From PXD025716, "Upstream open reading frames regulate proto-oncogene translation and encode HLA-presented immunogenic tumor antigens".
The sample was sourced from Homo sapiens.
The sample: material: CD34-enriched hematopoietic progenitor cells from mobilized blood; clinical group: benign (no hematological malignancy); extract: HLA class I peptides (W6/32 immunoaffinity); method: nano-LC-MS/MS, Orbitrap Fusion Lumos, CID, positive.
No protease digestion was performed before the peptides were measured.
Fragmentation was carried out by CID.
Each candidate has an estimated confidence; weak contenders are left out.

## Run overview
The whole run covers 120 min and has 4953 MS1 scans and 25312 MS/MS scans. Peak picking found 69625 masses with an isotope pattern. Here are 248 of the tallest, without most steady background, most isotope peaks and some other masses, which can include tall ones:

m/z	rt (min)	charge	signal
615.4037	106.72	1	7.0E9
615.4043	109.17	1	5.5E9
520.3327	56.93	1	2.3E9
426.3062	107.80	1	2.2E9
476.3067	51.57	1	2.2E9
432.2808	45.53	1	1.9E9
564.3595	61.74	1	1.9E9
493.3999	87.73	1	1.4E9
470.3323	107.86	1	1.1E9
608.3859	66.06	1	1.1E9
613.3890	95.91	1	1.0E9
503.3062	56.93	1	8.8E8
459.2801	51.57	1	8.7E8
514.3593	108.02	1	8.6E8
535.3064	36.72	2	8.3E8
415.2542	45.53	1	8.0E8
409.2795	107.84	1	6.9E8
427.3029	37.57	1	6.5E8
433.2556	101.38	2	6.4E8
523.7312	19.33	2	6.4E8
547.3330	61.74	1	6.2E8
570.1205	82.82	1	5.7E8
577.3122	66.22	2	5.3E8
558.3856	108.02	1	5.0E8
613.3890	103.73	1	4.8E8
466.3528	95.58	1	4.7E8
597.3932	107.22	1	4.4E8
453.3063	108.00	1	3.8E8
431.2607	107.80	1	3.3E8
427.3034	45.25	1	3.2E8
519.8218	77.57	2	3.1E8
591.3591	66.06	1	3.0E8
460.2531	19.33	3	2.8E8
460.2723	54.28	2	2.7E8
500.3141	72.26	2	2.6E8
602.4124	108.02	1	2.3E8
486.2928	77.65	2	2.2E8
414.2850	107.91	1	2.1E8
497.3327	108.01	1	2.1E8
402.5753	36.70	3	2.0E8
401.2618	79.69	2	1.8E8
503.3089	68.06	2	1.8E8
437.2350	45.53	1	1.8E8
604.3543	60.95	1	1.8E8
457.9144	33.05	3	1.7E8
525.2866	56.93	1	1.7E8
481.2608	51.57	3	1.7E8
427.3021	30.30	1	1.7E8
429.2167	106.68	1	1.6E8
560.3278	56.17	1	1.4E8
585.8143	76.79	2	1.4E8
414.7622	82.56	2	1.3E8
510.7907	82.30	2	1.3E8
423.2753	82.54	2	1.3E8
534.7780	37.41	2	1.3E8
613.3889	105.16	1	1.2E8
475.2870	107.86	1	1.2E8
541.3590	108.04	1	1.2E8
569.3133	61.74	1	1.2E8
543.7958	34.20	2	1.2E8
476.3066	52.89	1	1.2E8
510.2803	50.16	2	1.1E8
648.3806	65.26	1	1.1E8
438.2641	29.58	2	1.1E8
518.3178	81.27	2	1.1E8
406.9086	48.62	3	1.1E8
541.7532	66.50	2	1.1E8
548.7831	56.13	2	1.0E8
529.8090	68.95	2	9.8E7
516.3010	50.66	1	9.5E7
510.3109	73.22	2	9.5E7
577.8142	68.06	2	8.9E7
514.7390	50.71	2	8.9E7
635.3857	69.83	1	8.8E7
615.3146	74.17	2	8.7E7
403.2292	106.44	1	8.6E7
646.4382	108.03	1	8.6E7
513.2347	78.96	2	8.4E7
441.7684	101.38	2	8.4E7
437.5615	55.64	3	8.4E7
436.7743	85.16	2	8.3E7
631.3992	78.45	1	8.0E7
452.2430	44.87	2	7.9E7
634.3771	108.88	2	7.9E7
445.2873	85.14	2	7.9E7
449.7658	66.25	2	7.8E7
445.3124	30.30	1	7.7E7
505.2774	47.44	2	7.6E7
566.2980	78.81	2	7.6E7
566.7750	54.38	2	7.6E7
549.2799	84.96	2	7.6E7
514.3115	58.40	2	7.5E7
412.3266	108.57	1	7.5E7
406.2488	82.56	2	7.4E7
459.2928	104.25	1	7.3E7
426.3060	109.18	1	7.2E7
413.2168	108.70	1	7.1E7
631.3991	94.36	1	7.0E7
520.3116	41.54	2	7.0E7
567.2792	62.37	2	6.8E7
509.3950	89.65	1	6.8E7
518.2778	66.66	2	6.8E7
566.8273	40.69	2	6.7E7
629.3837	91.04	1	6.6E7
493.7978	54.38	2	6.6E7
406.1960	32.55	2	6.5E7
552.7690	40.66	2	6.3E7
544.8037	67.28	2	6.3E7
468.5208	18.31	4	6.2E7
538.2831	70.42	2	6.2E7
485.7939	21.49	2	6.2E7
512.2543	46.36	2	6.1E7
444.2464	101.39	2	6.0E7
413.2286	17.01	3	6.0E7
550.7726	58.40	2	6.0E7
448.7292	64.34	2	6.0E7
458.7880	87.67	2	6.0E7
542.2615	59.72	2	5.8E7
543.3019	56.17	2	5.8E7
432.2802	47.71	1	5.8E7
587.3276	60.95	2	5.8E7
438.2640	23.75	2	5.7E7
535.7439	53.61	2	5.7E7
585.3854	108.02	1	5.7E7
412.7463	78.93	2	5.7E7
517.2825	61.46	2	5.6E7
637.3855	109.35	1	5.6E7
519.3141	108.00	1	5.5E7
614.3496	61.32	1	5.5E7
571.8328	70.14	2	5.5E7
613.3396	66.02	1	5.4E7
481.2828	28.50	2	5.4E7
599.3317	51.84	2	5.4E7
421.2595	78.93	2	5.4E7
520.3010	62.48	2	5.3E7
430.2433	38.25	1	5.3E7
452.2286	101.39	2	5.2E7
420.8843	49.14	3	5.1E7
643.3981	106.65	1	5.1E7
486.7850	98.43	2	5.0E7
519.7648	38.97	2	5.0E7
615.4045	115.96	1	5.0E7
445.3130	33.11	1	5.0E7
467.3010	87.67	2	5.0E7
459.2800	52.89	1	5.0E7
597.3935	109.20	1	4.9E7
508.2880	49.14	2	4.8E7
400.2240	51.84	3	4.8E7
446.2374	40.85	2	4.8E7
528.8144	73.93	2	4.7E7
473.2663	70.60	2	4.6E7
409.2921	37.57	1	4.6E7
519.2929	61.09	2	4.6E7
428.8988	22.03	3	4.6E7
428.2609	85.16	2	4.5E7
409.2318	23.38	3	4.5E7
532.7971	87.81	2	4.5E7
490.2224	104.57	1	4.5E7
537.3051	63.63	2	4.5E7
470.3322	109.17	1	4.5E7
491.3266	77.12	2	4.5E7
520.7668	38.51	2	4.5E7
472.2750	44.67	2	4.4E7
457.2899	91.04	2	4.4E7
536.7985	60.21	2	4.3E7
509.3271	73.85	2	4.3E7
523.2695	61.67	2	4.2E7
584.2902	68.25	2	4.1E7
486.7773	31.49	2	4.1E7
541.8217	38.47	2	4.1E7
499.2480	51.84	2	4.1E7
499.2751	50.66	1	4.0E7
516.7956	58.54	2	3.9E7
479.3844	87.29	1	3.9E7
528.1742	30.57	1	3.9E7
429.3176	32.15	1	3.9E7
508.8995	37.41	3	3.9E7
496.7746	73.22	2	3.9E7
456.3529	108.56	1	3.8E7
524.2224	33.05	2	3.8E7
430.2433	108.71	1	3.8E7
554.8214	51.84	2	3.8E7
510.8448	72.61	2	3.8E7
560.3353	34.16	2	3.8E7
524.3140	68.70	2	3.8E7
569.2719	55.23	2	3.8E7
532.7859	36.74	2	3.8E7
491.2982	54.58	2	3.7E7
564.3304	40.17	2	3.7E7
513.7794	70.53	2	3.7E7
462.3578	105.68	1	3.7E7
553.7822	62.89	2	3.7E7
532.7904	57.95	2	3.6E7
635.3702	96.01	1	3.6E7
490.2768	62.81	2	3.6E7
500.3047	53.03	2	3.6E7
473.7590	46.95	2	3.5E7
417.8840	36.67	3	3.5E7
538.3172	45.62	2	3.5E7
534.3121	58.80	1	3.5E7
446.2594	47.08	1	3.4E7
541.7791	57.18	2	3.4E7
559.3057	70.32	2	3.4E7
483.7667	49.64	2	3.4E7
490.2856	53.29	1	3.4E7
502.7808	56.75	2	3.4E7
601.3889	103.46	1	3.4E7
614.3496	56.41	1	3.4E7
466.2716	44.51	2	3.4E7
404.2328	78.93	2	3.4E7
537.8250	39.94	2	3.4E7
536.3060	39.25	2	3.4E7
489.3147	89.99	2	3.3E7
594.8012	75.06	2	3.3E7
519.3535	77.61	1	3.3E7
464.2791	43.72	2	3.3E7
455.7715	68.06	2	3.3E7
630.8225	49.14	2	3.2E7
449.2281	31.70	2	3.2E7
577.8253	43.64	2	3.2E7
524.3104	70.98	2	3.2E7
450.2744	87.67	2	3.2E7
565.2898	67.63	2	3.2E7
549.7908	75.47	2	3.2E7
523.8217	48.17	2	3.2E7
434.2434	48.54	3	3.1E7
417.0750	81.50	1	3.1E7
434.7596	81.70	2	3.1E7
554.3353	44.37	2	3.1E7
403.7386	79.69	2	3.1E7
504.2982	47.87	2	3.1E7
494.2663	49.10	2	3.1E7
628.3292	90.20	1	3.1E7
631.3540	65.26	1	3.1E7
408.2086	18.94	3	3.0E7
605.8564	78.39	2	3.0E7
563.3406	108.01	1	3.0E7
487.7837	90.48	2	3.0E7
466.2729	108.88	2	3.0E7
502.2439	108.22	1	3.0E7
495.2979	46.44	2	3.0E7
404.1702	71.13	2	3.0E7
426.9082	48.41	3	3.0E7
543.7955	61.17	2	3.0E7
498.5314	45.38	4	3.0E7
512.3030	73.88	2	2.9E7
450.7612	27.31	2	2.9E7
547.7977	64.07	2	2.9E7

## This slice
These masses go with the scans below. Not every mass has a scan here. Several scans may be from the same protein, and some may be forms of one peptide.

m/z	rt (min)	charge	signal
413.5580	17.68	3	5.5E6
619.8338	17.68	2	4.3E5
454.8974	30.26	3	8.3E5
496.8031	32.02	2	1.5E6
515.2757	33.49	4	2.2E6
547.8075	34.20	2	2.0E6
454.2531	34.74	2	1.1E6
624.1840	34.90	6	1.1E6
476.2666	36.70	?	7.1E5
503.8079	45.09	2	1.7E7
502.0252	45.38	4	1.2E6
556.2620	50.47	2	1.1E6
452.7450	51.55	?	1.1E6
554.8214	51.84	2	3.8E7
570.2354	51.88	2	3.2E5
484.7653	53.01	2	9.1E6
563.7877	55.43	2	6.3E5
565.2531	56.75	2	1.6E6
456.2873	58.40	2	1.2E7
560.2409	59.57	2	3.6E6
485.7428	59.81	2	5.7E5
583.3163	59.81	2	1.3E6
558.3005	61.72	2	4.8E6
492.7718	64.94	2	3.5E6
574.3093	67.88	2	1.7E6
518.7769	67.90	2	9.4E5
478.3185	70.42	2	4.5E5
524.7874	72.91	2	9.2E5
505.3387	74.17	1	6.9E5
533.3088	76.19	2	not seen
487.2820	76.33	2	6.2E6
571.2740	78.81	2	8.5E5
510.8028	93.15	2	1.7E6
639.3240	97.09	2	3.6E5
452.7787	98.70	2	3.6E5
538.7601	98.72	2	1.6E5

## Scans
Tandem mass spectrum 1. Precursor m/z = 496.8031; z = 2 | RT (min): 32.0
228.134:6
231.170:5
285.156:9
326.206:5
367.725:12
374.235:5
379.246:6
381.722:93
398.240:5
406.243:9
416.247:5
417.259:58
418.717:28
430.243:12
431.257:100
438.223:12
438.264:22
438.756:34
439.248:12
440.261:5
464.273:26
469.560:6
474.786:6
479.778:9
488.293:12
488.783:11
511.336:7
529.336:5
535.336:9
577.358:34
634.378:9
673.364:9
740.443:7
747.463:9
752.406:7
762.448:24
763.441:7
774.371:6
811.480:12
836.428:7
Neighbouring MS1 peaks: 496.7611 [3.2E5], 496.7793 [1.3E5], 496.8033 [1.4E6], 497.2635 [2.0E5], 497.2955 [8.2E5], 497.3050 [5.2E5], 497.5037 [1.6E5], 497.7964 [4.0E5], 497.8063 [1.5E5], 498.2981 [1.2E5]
Peptide: ARVHIGQVI (prob. 99%)
Source protein: Large ribosomal subunit protein uL16 (RPL10, P27635) (or a close relative)
Identified fragments:
ion	m/z
int QV	228.134
y2	231.170
int GQV	285.156
b7^2	381.722
y4-18	398.240
y4	416.247
b8^2	431.257
b4	464.273
precursor-17^2	488.293
y5	529.336
b5	577.358
b6	634.378

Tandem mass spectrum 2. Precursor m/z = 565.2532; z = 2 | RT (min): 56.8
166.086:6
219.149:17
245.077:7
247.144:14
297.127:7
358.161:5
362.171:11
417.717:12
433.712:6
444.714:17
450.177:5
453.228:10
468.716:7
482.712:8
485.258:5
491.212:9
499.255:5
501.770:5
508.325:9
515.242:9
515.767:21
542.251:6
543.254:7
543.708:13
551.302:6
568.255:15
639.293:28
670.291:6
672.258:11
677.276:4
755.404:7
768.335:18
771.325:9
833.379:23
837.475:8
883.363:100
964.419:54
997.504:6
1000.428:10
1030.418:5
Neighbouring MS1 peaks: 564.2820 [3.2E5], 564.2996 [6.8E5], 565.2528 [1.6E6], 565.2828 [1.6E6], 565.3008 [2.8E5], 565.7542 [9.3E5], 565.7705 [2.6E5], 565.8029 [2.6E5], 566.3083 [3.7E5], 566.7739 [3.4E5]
Peptide: VFDEADRMF (prob. 99%)
Source protein: ATP-dependent RNA helicase DDX42 (DDX42, Q86XP3)
Identified fragments:
ion	m/z
y1	166.086
a2	219.149
int DE	245.077
b2	247.144
y2	297.127
b3	362.171
y3	453.228
b8^2	482.712
b4	491.212
y4	568.255
y5	639.293
b6	677.276
y6	768.335
b7	833.379
y7	883.363
b8	964.419

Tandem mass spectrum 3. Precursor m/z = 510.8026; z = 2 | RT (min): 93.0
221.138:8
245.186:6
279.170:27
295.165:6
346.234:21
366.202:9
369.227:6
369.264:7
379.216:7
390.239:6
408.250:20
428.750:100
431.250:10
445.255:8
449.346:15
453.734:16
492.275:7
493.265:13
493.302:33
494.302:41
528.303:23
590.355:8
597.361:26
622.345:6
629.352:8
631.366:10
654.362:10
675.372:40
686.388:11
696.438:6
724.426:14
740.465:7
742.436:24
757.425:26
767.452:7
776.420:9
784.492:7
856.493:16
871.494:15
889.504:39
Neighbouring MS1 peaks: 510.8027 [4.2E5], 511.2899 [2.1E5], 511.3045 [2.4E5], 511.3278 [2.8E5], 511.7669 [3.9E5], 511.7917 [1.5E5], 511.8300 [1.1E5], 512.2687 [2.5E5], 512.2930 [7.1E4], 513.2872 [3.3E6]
Peptide: ALLTETIFL (prob. 60%); or ALETLFTLL (prob. 35%)
Source protein: Leucine-rich repeat serine/threonine-protein kinase 2 (LRRK2, Q5S007), if the peptide is right
Identified fragments (best match):
ion	m/z
y2	279.170
y4	493.302
b5	528.303
y5	622.345
b6	629.352
b7-18	724.426
b7	742.436
b8-18	871.494
b8	889.504

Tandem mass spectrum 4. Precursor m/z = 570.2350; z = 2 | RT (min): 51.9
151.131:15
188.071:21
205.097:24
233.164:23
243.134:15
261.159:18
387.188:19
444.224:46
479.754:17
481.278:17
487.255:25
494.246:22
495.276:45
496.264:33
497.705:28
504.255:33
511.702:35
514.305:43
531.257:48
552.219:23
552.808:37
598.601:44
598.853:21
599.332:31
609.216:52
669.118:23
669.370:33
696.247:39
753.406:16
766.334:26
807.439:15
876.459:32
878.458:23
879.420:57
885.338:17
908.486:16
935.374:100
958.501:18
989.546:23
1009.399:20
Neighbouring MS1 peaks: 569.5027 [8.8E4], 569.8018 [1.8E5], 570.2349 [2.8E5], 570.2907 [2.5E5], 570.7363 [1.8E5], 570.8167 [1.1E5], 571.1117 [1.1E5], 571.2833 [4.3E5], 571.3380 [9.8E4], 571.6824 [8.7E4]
Peptide: NEYDSSPAAW (prob. 90%)
Source protein: ATP-dependent DNA helicase Q1 (RECQL, P46063)
Identified fragments:
ion	m/z
y1	205.097
y4	444.224
y5	531.257
b5	609.216
b6	696.247
b9	935.374

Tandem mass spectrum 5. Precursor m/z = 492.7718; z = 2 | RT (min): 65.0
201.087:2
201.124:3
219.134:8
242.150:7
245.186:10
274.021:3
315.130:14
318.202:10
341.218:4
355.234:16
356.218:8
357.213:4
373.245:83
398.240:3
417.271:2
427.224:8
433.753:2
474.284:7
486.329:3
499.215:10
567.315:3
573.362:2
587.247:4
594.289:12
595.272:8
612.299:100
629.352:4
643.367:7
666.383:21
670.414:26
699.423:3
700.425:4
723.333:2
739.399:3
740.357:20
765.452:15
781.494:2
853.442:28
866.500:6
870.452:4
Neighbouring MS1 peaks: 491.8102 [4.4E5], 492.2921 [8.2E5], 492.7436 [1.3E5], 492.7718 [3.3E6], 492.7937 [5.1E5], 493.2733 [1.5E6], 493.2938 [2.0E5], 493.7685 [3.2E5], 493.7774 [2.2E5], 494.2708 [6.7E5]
Peptide: AENPSIQLL (prob. 99%)
Source protein: Mitochondrial antiviral-signaling protein (MAVS, Q7Z434)
Identified fragments:
ion	m/z
b2	201.087
int SI	201.124
int IQ	242.150
y2	245.186
b3	315.130
y3-18	355.234
y3-17	356.218
y3	373.245
y4	486.329
b5	499.215
y5	573.362
b6-18	594.289
b6-17	595.272
b6	612.299
y6	670.414
b7-17	723.333
b7	740.357
b8	853.442

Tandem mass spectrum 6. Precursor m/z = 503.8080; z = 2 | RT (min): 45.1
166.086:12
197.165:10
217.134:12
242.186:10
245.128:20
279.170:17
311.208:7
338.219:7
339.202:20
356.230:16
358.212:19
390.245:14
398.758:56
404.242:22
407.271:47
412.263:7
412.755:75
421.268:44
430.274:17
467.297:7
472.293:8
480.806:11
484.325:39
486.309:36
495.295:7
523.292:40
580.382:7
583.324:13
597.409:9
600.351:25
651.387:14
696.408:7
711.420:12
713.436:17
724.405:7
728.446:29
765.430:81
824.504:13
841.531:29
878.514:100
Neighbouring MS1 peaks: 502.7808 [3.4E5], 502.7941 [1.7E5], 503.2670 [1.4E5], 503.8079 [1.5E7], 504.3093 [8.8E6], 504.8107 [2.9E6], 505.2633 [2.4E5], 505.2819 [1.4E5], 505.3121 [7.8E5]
Peptide: KLNKPFLF (prob. 99%)
Source protein: Calnexin (CANX, P27824)
Identified fragments:
ion	m/z
y1	166.086
int PF-28	217.134
b2	242.186
int PF	245.128
y2	279.170
b3-18	338.219
b3-17	339.202
b3	356.230
int PFL	358.212
b7-18^2	412.263
b7-17^2	412.755
b7^2	421.268
b4-17	467.297
b4	484.325
int KPFL	486.309
precursor-17^2	495.295
y4	523.292
y5	651.387
b6-17	711.420
b6	728.446
y6	765.430
b7-17	824.504
b7	841.531
y7	878.514

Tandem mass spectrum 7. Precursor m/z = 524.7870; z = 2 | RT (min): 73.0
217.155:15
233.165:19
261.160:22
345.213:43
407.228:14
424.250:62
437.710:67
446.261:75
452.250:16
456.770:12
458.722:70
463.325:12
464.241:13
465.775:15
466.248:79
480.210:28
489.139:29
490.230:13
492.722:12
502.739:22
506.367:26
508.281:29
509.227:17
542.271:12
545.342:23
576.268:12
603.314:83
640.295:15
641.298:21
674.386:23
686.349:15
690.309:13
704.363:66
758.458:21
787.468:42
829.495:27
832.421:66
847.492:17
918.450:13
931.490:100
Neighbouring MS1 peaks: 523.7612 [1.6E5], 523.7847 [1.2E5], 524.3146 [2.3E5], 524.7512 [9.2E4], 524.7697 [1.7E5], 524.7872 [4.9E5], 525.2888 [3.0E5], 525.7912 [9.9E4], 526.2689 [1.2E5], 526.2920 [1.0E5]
Peptide: VFDQLTQVV (prob. 99%)
Source protein: Dual specificity mitogen-activated protein kinase kinase 4 (MAP2K4, P45985)
Identified fragments:
ion	m/z
y2	217.155
y3	345.213
y4	446.261
b4	490.230
b5	603.314
b6-18	686.349
b6	704.363
b7	832.421
b8	931.490

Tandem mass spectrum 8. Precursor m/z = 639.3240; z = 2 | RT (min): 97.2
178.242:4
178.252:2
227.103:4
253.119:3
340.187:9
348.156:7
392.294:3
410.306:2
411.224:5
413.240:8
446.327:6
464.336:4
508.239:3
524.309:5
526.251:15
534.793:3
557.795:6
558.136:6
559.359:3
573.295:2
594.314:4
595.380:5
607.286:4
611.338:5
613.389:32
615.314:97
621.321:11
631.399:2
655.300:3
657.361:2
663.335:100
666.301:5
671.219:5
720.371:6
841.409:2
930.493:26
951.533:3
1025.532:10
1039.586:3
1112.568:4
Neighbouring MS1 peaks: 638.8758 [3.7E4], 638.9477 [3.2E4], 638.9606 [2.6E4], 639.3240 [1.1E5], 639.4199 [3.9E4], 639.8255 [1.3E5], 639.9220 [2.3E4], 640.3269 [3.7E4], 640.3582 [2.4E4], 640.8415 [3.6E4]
Peptide: AEFPGLPEALSF (prob. 90%)
Source protein: Tyrosine-protein kinase JAK3 (JAK3, P52333)
Identified fragments:
ion	m/z
int PE	227.103
y2	253.119
int LPE	340.187
b3	348.156
int LPEA	411.224
b6	615.314
y6	663.335
b8	841.409
y9	930.493
b10	1025.532
b11	1112.568

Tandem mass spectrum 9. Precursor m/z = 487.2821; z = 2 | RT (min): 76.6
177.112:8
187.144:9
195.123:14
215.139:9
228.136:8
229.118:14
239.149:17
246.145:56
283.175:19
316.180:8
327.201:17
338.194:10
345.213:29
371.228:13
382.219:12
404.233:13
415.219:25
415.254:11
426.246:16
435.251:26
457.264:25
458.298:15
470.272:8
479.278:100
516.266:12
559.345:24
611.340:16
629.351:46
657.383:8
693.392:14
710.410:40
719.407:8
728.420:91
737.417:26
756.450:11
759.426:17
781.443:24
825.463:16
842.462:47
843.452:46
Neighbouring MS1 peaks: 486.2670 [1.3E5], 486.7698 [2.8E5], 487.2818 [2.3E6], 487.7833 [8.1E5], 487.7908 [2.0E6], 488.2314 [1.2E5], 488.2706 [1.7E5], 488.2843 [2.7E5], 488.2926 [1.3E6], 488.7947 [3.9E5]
Peptide: TLAETLVNL (prob. 99%)
Source protein: Serine/threonine-protein phosphatase 6 regulatory ankyrin repeat subunit C (ANKRD52, Q8NB46)
Identified fragments:
ion	m/z
a2	187.144
b2	215.139
y2-18	228.136
y2-17	229.118
y2	246.145
y3-18	327.201
y3	345.213
b4	415.219
y4	458.298
b5	516.266
y5	559.345
b6-18	611.340
b6	629.351
b7-18	710.410
b7	728.420
y7	759.426
b8	842.462

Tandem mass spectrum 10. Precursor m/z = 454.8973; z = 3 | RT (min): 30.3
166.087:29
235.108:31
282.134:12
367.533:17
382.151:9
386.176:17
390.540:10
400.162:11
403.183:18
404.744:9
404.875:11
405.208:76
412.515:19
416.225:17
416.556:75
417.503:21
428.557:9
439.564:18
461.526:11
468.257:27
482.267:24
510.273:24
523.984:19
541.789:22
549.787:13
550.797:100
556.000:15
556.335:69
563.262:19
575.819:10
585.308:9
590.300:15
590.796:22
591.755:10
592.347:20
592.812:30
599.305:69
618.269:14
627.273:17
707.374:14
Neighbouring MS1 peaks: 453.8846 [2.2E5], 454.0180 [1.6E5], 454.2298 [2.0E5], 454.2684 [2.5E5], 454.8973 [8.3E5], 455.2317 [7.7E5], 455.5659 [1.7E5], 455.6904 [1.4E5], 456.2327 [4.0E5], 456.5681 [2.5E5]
Peptide: DFHKQDGKAGLF (prob. 90%)
Source protein: Transmembrane protein 40 (TMEM40, Q8WWA1)
Identified fragments:
ion	m/z
y1	166.087
a2	235.108
y10^3	367.533
b3-18	382.151
b6^2	386.176
b3	400.162
y11^3	416.556
y9^2	482.267
y10-18^2	541.789
y10^2	550.797
b11-18^2	590.300
b11-17^2	590.796
y6	592.347
b11^2	599.305
y7	707.374

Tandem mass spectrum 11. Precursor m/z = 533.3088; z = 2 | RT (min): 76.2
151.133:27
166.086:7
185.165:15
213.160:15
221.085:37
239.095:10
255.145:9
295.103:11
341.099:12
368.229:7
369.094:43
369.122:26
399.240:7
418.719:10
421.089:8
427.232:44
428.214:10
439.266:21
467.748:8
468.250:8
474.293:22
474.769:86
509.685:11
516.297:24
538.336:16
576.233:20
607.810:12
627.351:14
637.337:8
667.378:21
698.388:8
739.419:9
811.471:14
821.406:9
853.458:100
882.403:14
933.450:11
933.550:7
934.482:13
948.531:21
Peptide: VLWEVALHV (prob. 99%)
Source protein: Ran-binding protein 6 (RANBP6, O60518)
Identified fragments:
ion	m/z
a2	185.165
b2	213.160
y2	255.145
y3	368.229
b3	399.240
y7^2	427.232
y4	439.266
b8^2	474.769
y5	538.336
b5	627.351
y6	667.378
b6	698.388
b7	811.471
y7	853.458
b8	948.531

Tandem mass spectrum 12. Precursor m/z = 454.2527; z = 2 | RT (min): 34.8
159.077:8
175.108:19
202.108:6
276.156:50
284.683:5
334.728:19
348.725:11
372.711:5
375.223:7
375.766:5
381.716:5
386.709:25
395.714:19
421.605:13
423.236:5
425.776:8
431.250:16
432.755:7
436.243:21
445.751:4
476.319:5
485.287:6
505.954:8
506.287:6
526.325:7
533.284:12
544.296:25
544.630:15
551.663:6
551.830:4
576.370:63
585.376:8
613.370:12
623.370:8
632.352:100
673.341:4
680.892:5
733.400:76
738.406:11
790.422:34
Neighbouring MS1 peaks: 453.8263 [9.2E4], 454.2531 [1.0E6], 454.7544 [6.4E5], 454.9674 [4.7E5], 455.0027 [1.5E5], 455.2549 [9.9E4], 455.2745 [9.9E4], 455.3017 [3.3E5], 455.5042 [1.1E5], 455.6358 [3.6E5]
Peptide: ARASFVTGV (prob. 99%)
Source protein: Myeloperoxidase (MPO, P05164)
Identified fragments:
ion	m/z
int AS	159.077
y2	175.108
y3	276.156
y4	375.223
b8-18^2	386.709
b8^2	395.714
b5	533.284
b6	632.352
b7	733.400
b8	790.422

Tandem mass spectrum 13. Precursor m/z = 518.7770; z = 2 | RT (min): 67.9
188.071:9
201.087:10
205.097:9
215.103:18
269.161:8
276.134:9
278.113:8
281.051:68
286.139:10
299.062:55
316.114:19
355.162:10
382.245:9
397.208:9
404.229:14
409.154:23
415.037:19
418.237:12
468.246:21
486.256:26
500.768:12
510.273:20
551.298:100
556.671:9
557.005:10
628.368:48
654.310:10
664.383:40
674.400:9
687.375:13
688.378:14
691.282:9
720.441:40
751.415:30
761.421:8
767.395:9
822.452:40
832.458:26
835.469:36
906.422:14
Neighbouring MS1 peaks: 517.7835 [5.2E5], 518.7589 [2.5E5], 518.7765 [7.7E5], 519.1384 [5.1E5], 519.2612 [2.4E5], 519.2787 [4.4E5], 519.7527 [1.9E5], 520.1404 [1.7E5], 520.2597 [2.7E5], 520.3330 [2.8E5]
Peptide: VDASIFKAW (prob. 99%)
Source protein: Interferon regulatory factor 8 (IRF8, Q02556)
Identified fragments:
ion	m/z
y1	205.097
b2	215.103
y2	276.134
b3	286.139
b4-18	355.162
y3	404.229
b5-18	468.246
b5	486.256
y4	551.298
y5	664.383
y6	751.415
b7	761.421
y7	822.452
b8	832.458
Probable co-eluting peptide: AEDPLGAIHL [z=2] - b2 201.087, y2 269.161, b3 316.114, y3 382.245, b7 654.310, y7 720.441, b8 767.395, y8 835.469

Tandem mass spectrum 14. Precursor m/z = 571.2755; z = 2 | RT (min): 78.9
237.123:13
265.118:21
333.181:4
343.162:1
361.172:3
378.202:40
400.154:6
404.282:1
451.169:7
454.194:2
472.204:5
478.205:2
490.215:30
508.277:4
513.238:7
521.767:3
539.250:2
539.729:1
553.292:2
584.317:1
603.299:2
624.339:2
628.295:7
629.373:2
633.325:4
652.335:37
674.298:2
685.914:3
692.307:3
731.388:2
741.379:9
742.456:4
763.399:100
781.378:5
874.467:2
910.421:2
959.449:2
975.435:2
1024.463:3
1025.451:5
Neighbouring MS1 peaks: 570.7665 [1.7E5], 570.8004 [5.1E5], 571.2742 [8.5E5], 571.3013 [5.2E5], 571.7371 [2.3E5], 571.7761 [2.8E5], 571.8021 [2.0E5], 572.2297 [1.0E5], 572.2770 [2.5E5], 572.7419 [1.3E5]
Peptide: YFDLIEENV (prob. 99%)
Source protein: Histone-lysine N-methyltransferase SETD2 (SETD2, Q9BYW2)
Identified fragments:
ion	m/z
y3-18	343.162
y3	361.172
y4-18	472.204
y4	490.215
b4	539.250
y5	603.299
a5	624.339
b5	652.335
b6	781.378
b7	910.421
b8	1024.463
Probable co-eluting peptide: TYIPGTQITF [z=2] - b2 265.118, b3 378.202, y4 508.277, b6 633.325, y7 763.399, b8 874.467

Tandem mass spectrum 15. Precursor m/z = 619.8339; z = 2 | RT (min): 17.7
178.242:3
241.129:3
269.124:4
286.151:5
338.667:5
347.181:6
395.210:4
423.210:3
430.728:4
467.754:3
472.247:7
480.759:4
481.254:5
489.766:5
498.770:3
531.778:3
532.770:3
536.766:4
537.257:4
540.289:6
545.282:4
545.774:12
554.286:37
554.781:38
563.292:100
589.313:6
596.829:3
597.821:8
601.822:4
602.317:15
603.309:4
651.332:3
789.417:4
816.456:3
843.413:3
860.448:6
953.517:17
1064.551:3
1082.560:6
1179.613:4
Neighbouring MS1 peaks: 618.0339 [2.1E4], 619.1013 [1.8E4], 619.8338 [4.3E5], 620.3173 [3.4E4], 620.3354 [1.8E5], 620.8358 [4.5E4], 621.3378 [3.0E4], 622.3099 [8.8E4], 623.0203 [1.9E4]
Peptide: REHNRLATEL (prob. 95%)
Source protein: Myeloperoxidase (MPO, P05164) (or a close relative)
Identified fragments:
ion	m/z
b2-17	269.124
b2	286.151
b5-17^2	338.667
b5^2	347.181
b3	423.210
b7-17^2	430.728
b8-18^2	480.759
b8-17^2	481.254
b8^2	489.766
b4	537.257
b9-18^2	545.282
b9-17^2	545.774
b9^2	554.286
b6-17	789.417
y7	816.456
b7-17	860.448
y8	953.517
y9-18	1064.551
y9	1082.560

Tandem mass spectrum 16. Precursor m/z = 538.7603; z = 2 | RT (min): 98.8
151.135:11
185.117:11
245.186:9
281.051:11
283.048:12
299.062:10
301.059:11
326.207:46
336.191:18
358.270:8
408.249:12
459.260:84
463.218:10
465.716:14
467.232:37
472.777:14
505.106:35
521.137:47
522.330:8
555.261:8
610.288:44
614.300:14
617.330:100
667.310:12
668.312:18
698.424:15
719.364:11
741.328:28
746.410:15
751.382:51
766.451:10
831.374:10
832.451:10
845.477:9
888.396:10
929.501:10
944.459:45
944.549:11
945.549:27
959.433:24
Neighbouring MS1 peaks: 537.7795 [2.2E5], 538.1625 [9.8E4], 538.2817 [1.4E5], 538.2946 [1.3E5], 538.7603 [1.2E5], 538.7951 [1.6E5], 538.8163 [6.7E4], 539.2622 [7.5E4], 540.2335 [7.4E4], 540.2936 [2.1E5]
Peptide: ALDYFMFAV (prob. 99%)
Source protein: Opioid growth factor receptor (OGFR, Q9NZT2)
Identified fragments:
ion	m/z
y3	336.191
b4	463.218
y4	467.232
b5	610.288
y5	614.300
b6	741.328
b7	888.396
b8	959.433
Probable co-eluting peptide: FYPFPVPPL [z=2] - y3 326.207, y5 522.330, b4 555.261, b6 751.382, y7 766.451

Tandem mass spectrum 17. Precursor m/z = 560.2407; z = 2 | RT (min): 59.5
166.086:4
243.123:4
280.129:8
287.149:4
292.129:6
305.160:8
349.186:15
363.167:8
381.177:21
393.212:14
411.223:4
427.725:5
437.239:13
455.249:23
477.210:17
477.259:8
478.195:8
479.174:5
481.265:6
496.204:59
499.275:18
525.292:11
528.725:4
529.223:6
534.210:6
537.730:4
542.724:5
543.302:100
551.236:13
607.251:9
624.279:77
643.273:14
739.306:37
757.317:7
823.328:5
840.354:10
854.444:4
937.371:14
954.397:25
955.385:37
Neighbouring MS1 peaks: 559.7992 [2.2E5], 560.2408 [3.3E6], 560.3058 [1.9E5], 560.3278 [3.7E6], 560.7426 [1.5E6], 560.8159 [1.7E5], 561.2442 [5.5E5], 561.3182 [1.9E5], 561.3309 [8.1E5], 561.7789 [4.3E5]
Peptide: YQANFDTNF (prob. 99%)
Source protein: Cytoplasmic FMR1-interacting protein 2 (CYFIP2, Q96F07)
Identified fragments:
ion	m/z
y1	166.086
y2	280.129
b2	292.129
b3	363.167
y3	381.177
b4	477.210
y4-18	478.195
y4-17	479.174
y4	496.204
precursor-18^2	551.236
b5-17	607.251
b5	624.279
y5	643.273
b6	739.306
y6	757.317
b7-17	823.328
b7	840.354
b8-17	937.371
b8	954.397

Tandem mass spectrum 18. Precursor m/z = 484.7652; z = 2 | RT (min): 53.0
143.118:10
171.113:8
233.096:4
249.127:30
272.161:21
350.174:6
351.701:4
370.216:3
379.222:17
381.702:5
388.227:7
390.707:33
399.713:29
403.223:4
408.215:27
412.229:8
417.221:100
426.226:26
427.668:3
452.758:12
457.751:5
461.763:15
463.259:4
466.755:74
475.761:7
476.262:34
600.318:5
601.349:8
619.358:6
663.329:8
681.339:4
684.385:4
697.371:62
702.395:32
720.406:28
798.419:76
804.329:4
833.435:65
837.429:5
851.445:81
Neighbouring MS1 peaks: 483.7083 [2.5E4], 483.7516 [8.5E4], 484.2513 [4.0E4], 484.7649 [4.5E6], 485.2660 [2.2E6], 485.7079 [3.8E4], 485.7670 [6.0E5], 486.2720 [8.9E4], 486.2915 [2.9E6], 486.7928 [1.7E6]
Peptide: GLTPHLTMV (prob. 99%)
Source protein: Phosphatidylinositol 4,5-bisphosphate 3-kinase catalytic subunit delta isoform (PIK3CD, O00329)
Identified fragments:
ion	m/z
a2	143.118
b2	171.113
int TM	233.096
y2	249.127
b3	272.161
y3	350.174
b7-18^2	351.701
y7-18^2	390.707
y7^2	399.713
b8-18^2	417.221
b8^2	426.226
y4	463.259
precursor-18^2	475.761
y5	600.318
b6-18	601.349
b6	619.358
y6	697.371
b7-18	702.395
b7	720.406
y7	798.419
b8-18	833.435
b8	851.445

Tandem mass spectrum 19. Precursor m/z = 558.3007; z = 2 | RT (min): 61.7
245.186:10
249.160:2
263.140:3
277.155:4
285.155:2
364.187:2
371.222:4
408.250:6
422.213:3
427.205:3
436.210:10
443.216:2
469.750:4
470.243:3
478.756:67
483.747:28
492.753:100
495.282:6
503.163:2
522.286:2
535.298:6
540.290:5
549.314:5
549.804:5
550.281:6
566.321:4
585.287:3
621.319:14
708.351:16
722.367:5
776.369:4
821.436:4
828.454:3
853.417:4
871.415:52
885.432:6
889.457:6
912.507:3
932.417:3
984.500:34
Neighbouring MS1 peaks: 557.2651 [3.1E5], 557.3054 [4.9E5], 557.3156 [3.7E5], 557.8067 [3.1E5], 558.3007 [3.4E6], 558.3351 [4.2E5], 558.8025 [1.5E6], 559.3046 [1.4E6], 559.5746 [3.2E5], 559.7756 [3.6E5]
Peptide: MRYVASYLL (prob. 99%)
Source protein: Large ribosomal subunit protein P2 (RPLP2, P05387)
Identified fragments:
ion	m/z
y2	245.186
int YL-28	249.160
int YV	263.140
int YL	277.155
int SYL	364.187
y3	408.250
b7-18^2	427.205
b7^2	436.210
b8-18^2	483.747
b8^2	492.753
y4	495.282
a4	522.286
b4	550.281
y5	566.321
b5	621.319
b6	708.351
y7	828.454
b7	871.415
b8	984.500

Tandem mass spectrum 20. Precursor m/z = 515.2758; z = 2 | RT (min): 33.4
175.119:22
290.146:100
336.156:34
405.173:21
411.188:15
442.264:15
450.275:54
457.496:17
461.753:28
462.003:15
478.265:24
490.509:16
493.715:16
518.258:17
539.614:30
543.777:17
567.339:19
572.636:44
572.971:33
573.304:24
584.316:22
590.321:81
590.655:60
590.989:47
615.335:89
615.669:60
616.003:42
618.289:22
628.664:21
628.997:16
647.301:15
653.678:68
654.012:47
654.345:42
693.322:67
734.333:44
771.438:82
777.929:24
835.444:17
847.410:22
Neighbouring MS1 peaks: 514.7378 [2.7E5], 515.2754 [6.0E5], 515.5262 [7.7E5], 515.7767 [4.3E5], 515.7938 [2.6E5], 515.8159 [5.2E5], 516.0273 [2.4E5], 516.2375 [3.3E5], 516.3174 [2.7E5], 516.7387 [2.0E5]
Peptide: unidentified

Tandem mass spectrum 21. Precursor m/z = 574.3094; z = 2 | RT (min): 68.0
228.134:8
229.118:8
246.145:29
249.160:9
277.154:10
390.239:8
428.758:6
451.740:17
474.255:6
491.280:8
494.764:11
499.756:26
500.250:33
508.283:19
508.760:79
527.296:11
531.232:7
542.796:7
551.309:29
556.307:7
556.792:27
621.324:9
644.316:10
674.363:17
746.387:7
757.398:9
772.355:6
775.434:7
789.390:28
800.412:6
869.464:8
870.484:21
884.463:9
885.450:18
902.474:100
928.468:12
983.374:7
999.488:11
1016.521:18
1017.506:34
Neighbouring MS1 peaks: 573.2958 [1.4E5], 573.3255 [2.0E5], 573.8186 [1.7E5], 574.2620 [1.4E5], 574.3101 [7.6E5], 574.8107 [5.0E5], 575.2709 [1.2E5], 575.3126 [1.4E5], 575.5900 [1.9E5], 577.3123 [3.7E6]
Peptide: QRLEFDINI (prob. 99%)
Source protein: Phosphatidylinositol 4,5-bisphosphate 3-kinase catalytic subunit delta isoform (PIK3CD, O00329)
Identified fragments:
ion	m/z
y2-18	228.134
y2-17	229.118
y2	246.145
b7^2	451.740
y4	474.255
b8-18^2	499.756
b8-17^2	500.250
b8^2	508.760
b4	527.296
y5	621.324
b5	674.363
b6	789.390
b7-18	884.463
b7-17	885.450
b7	902.474
b8-17	999.488
b8	1016.521

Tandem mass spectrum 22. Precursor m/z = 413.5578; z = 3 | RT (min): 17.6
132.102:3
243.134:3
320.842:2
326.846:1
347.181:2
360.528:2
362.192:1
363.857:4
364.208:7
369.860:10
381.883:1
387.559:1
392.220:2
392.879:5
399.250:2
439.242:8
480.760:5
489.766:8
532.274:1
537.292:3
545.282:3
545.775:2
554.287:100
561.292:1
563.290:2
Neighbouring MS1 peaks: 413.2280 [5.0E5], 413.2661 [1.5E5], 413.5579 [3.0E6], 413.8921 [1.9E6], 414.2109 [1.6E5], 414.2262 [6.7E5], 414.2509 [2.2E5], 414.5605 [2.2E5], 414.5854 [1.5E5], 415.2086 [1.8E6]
The same neutral mass as scan 15, in a different charge state and at about the same time. The peaks in common include scan 15's b5^2, b8^2 and b9^2.
Peptide: REHNRLATEL (prob. 85%)
Source protein: Myeloperoxidase (MPO, P05164) (or a close relative)
Identified fragments:
ion	m/z
y1	132.102
y2-18	243.134
b5^2	347.181
y3	362.192
b7^2	439.242
b8-18^2	480.760
b8^2	489.766
b9-18^2	545.282
b9-17^2	545.775
b9^2	554.287

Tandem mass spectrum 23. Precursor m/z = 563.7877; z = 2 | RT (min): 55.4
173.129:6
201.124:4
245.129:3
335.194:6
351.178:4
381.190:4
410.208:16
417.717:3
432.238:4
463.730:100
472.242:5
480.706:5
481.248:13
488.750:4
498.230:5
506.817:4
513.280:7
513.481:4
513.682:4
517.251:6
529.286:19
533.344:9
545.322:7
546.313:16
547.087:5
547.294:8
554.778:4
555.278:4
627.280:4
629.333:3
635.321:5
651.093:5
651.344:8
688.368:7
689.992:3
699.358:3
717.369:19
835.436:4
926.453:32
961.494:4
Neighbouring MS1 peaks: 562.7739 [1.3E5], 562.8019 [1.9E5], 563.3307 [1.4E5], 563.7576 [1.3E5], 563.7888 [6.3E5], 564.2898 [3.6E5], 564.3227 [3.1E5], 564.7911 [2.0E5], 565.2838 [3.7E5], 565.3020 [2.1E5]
Peptide: SLPGHPQPFF (prob. 90%)
Source protein: WD repeat- and FYVE domain-containing protein 4 (WDFY4, Q6ZS81)
Identified fragments:
ion	m/z
a2	173.129
b2	201.124
int PF	245.129
y3	410.208
y8^2	463.730
b9-18^2	472.242
b9^2	481.248
int PGHPQ	517.251
precursor-18^2	554.778
precursor-17^2	555.278
y5	635.321
b7-18	699.358
b7	717.369
y8	926.453
b9	961.494

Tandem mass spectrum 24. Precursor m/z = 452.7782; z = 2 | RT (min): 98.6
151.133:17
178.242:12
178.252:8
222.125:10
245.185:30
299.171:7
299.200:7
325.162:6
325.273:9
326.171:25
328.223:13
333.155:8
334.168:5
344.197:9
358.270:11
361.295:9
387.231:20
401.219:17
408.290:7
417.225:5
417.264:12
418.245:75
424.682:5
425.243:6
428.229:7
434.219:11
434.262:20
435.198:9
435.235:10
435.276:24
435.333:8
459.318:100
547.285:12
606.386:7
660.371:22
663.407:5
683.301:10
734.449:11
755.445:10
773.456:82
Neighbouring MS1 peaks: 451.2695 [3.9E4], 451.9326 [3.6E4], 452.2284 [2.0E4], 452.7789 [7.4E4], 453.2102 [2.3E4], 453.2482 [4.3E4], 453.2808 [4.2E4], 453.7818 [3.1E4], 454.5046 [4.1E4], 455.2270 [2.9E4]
Peptide: GLAGFTLLL (prob. 98%)
Source protein: Transmembrane and ubiquitin-like domain-containing protein 1 (TMUB1, Q9BVT8)
Identified fragments:
ion	m/z
y2	245.185
b4	299.171
int TLL	328.223
y3	358.270
b5-18	428.229
y4	459.318
b6	547.285
y5	606.386
b7	660.371
y6	663.407
y7	734.449
b8-18	755.445
b8	773.456

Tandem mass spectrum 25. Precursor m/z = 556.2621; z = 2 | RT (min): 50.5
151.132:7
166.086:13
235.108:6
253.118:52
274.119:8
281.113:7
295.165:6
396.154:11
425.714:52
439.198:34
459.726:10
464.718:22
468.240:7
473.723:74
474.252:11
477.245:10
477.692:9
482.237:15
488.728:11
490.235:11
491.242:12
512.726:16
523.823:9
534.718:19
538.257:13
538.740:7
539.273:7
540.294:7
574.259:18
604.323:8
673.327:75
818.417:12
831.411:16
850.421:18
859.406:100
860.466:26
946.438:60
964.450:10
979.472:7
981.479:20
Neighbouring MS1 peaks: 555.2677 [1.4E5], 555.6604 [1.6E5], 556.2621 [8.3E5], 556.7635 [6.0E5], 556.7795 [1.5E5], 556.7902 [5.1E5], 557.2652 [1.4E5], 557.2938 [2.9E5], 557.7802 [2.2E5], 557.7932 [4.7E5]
Peptide: SRQSDVWSF (prob. 99%)
Source protein: Tyrosine-protein kinase JAK3 (JAK3, P52333)
Identified fragments:
ion	m/z
y1	166.086
y2-18	235.108
y2	253.118
int WS	274.119
y3	439.198
b8-18^2	464.718
b8^2	473.723
b5	574.259
b6	673.327
a7	831.411
b7	859.406
b8	946.438

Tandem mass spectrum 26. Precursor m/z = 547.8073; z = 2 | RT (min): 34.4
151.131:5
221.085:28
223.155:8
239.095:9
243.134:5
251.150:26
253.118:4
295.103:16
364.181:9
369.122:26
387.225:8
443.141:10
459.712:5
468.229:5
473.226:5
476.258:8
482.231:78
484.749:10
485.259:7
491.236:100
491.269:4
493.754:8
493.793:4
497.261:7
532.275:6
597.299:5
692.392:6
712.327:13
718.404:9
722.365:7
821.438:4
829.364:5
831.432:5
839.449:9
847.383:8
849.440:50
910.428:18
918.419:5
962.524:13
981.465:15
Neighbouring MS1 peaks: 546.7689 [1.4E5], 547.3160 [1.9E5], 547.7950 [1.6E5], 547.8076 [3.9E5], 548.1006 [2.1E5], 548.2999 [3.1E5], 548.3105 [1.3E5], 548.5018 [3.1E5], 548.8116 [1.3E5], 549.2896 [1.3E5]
Peptide: unknown

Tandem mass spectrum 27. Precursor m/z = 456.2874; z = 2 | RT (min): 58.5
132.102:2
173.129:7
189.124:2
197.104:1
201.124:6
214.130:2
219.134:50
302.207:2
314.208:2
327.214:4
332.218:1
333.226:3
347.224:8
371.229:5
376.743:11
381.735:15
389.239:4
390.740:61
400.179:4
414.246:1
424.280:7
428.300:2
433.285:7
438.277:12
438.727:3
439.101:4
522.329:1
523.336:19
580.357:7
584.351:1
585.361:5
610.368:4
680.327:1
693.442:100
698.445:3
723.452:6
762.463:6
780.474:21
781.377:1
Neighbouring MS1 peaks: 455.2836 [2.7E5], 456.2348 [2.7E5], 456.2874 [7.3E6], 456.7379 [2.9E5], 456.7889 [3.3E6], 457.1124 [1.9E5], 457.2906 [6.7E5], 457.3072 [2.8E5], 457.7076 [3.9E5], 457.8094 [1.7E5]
Peptide: GRLPVGLSL (prob. 99%)
Source protein: Tyrosine-protein kinase JAK3 (JAK3, P52333)
Identified fragments:
ion	m/z
y1	132.102
b2-17	197.104
y2-18	201.124
b2	214.130
y2	219.134
y3-18	314.208
b3	327.214
y3	332.218
b7^2	347.224
y4-18	371.229
b8-18^2	381.735
y4	389.239
b8^2	390.740
b5	523.336
b6	580.357
y6	585.361
b7	693.442
y7	698.445
b8-18	762.463
b8	780.474
Probable co-eluting peptide: GRSLPVLGL [z=2] - y2 189.124, y3 302.207, b4 414.246, b6 610.368, b7 723.452

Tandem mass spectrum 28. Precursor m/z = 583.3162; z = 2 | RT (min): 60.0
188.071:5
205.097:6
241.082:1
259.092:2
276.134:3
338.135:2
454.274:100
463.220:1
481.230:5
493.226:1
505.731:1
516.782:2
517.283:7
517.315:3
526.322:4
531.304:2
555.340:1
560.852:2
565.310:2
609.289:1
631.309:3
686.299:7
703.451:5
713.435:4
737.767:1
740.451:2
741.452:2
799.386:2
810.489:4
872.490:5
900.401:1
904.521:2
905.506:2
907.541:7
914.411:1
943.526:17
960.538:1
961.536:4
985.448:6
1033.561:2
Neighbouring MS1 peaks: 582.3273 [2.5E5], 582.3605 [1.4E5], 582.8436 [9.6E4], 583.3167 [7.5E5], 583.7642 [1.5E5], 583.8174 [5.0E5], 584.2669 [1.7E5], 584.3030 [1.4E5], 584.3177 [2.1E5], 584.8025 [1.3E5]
Peptide: EEPPPVKIAW (prob. 99%)
Source protein: Histone-lysine N-methyltransferase NSD3 (NSD3, Q9BZ95)
Identified fragments:
ion	m/z
y1	205.097
b2-18	241.082
b2	259.092
y2	276.134
b3-18	338.135
y8^2	454.274
y4	517.315
b6-18	631.309
y6	713.435
y7	810.489
b8-18	872.490
y8	907.541
b9-18	943.526
b9	961.536

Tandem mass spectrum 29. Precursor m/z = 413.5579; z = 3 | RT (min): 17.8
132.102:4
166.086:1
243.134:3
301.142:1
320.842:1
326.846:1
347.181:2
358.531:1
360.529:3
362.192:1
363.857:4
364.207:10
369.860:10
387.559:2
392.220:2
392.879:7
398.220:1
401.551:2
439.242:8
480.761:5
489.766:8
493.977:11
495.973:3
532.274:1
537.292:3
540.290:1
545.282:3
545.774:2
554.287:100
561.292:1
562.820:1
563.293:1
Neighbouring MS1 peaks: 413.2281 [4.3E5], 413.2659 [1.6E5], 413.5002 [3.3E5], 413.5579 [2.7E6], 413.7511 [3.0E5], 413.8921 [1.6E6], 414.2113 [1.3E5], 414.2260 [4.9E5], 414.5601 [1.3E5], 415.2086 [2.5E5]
Same precursor as scan 22 and at about the same time. Recurring here: scan 22's b5^2, b7^2, b8^2, b9^2, y1 and y3.
Peptide: REHNRLATEL (prob. 85%)
Source protein: Myeloperoxidase (MPO, P05164) (or a close relative)
Identified fragments:
ion	m/z
y1	132.102
y2-18	243.134
b5^2	347.181
y3	362.192
b7^2	439.242
b8-18^2	480.761
b8^2	489.766
b9-18^2	545.282
b9-17^2	545.774
b9^2	554.287

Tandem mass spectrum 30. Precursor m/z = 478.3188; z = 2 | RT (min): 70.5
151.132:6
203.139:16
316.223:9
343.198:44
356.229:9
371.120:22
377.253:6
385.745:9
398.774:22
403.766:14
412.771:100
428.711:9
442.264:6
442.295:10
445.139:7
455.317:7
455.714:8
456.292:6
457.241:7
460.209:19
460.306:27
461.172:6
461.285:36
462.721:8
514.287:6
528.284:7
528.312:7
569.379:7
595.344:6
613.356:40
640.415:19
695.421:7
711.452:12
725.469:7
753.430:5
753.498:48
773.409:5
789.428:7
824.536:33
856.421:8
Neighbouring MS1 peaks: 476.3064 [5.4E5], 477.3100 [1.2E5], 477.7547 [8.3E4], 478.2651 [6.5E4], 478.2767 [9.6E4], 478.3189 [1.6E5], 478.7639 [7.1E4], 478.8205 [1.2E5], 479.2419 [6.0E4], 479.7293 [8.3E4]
Peptide: LVRSALLAL (prob. 40%); or SRLVLALAL (prob. 35%)
Identified fragments (best match):
ion	m/z
y2	203.139
y3	316.223
b7^2	377.253
b8-18^2	403.766
b8^2	412.771
b4	456.292
b6	640.415
y7-18	725.469
b7	753.498
b8	824.536
Probable co-eluting peptide: SILEAVPQV [z=2] - y3 343.198, y4 442.264, b5 514.287, b6 613.356

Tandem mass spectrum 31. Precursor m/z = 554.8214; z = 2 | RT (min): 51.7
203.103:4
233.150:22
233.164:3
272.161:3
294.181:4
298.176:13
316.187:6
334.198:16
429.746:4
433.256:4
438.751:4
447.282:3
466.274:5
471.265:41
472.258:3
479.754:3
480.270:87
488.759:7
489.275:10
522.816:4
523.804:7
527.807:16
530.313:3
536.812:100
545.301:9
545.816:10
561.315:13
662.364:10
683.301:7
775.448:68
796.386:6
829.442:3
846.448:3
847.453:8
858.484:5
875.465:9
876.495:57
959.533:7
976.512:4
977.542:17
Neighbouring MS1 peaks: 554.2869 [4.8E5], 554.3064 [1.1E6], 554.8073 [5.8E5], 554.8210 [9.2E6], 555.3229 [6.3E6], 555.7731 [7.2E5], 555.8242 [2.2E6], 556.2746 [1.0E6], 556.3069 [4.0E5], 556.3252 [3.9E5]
Peptide: RYLQTLTTI (prob. 99%)
Source protein: Stomatin (STOM, P27105)
Identified fragments:
ion	m/z
int TT	203.103
y2	233.150
y3-18	316.187
y3	334.198
b7-18^2	429.746
b3	433.256
b7^2	438.751
y4	447.282
b8-18^2	480.270
b8^2	489.275
precursor-18^2	545.816
b4	561.315
b5	662.364
b6	775.448
b7-18	858.484
b7	876.495
b8-18	959.533
b8	977.542

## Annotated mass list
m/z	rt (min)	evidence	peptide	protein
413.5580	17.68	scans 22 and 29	REHNRLATEL	MPO (or a close relative)
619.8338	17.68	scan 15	REHNRLATEL	MPO (or a close relative)
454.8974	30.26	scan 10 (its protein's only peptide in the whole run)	DFHKQDGKAGLF	TMEM40 (rests on one peptide)
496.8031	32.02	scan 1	ARVHIGQVI	RPL10 (or a close relative)
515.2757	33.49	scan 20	unknown	-
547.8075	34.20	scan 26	unknown	-
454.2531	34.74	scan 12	ARASFVTGV	MPO
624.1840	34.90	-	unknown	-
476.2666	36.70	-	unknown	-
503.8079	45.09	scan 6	KLNKPFLF	CANX
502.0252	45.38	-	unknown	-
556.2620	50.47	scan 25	SRQSDVWSF	JAK3
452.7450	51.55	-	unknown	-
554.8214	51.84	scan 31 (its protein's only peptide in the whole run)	RYLQTLTTI	STOM (rests on one peptide)
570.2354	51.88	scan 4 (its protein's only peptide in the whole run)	NEYDSSPAAW	RECQL (rests on one peptide)
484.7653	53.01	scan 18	GLTPHLTMV	PIK3CD
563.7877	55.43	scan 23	SLPGHPQPFF	WDFY4
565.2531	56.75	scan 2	VFDEADRMF	DDX42
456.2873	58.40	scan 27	GRLPVGLSL	JAK3
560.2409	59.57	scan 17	YQANFDTNF	CYFIP2
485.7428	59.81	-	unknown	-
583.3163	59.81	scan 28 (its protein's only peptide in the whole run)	EEPPPVKIAW	NSD3 (rests on one peptide)
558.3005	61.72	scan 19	MRYVASYLL	RPLP2
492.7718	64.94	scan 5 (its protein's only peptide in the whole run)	AENPSIQLL	MAVS (rests on one peptide)
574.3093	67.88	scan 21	QRLEFDINI	PIK3CD
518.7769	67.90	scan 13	VDASIFKAW	IRF8
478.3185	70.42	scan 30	LVRSALLAL (only a guess)	-
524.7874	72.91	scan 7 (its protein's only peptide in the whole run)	VFDQLTQVV	MAP2K4 (rests on one peptide)
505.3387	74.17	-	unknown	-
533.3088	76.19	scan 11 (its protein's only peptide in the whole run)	VLWEVALHV	RANBP6 (rests on one peptide)
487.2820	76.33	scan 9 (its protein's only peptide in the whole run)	TLAETLVNL	ANKRD52 (rests on one peptide)
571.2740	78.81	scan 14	YFDLIEENV	SETD2
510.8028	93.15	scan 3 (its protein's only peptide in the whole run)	ALLTETIFL (uncertain)	LRRK2, if the peptide is right (rests on one peptide)
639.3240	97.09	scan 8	AEFPGLPEALSF	JAK3
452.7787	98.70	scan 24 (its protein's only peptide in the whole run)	GLAGFTLLL	TMUB1 (rests on one peptide)
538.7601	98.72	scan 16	ALDYFMFAV	OGFR

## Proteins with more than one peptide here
- Scans 8, 25 and 27: 3 peptides of Tyrosine-protein kinase JAK3 (JAK3, P52333). These scans cover residues 148-156, 330-341 and 1005-1013 of its 1124 residues.
- Scans 12, 15, 22 and 29: 2 peptides of Myeloperoxidase (MPO, P05164). These scans cover residues 271-279 and 421-430 of its 745 residues. 1 of the peptides could also come from a close relative.
- Scans 18 and 21: 2 peptides of Phosphatidylinositol 4,5-bisphosphate 3-kinase catalytic subunit delta isoform (PIK3CD, O00329). These scans cover residues 269-277 and 373-381 of its 1044 residues.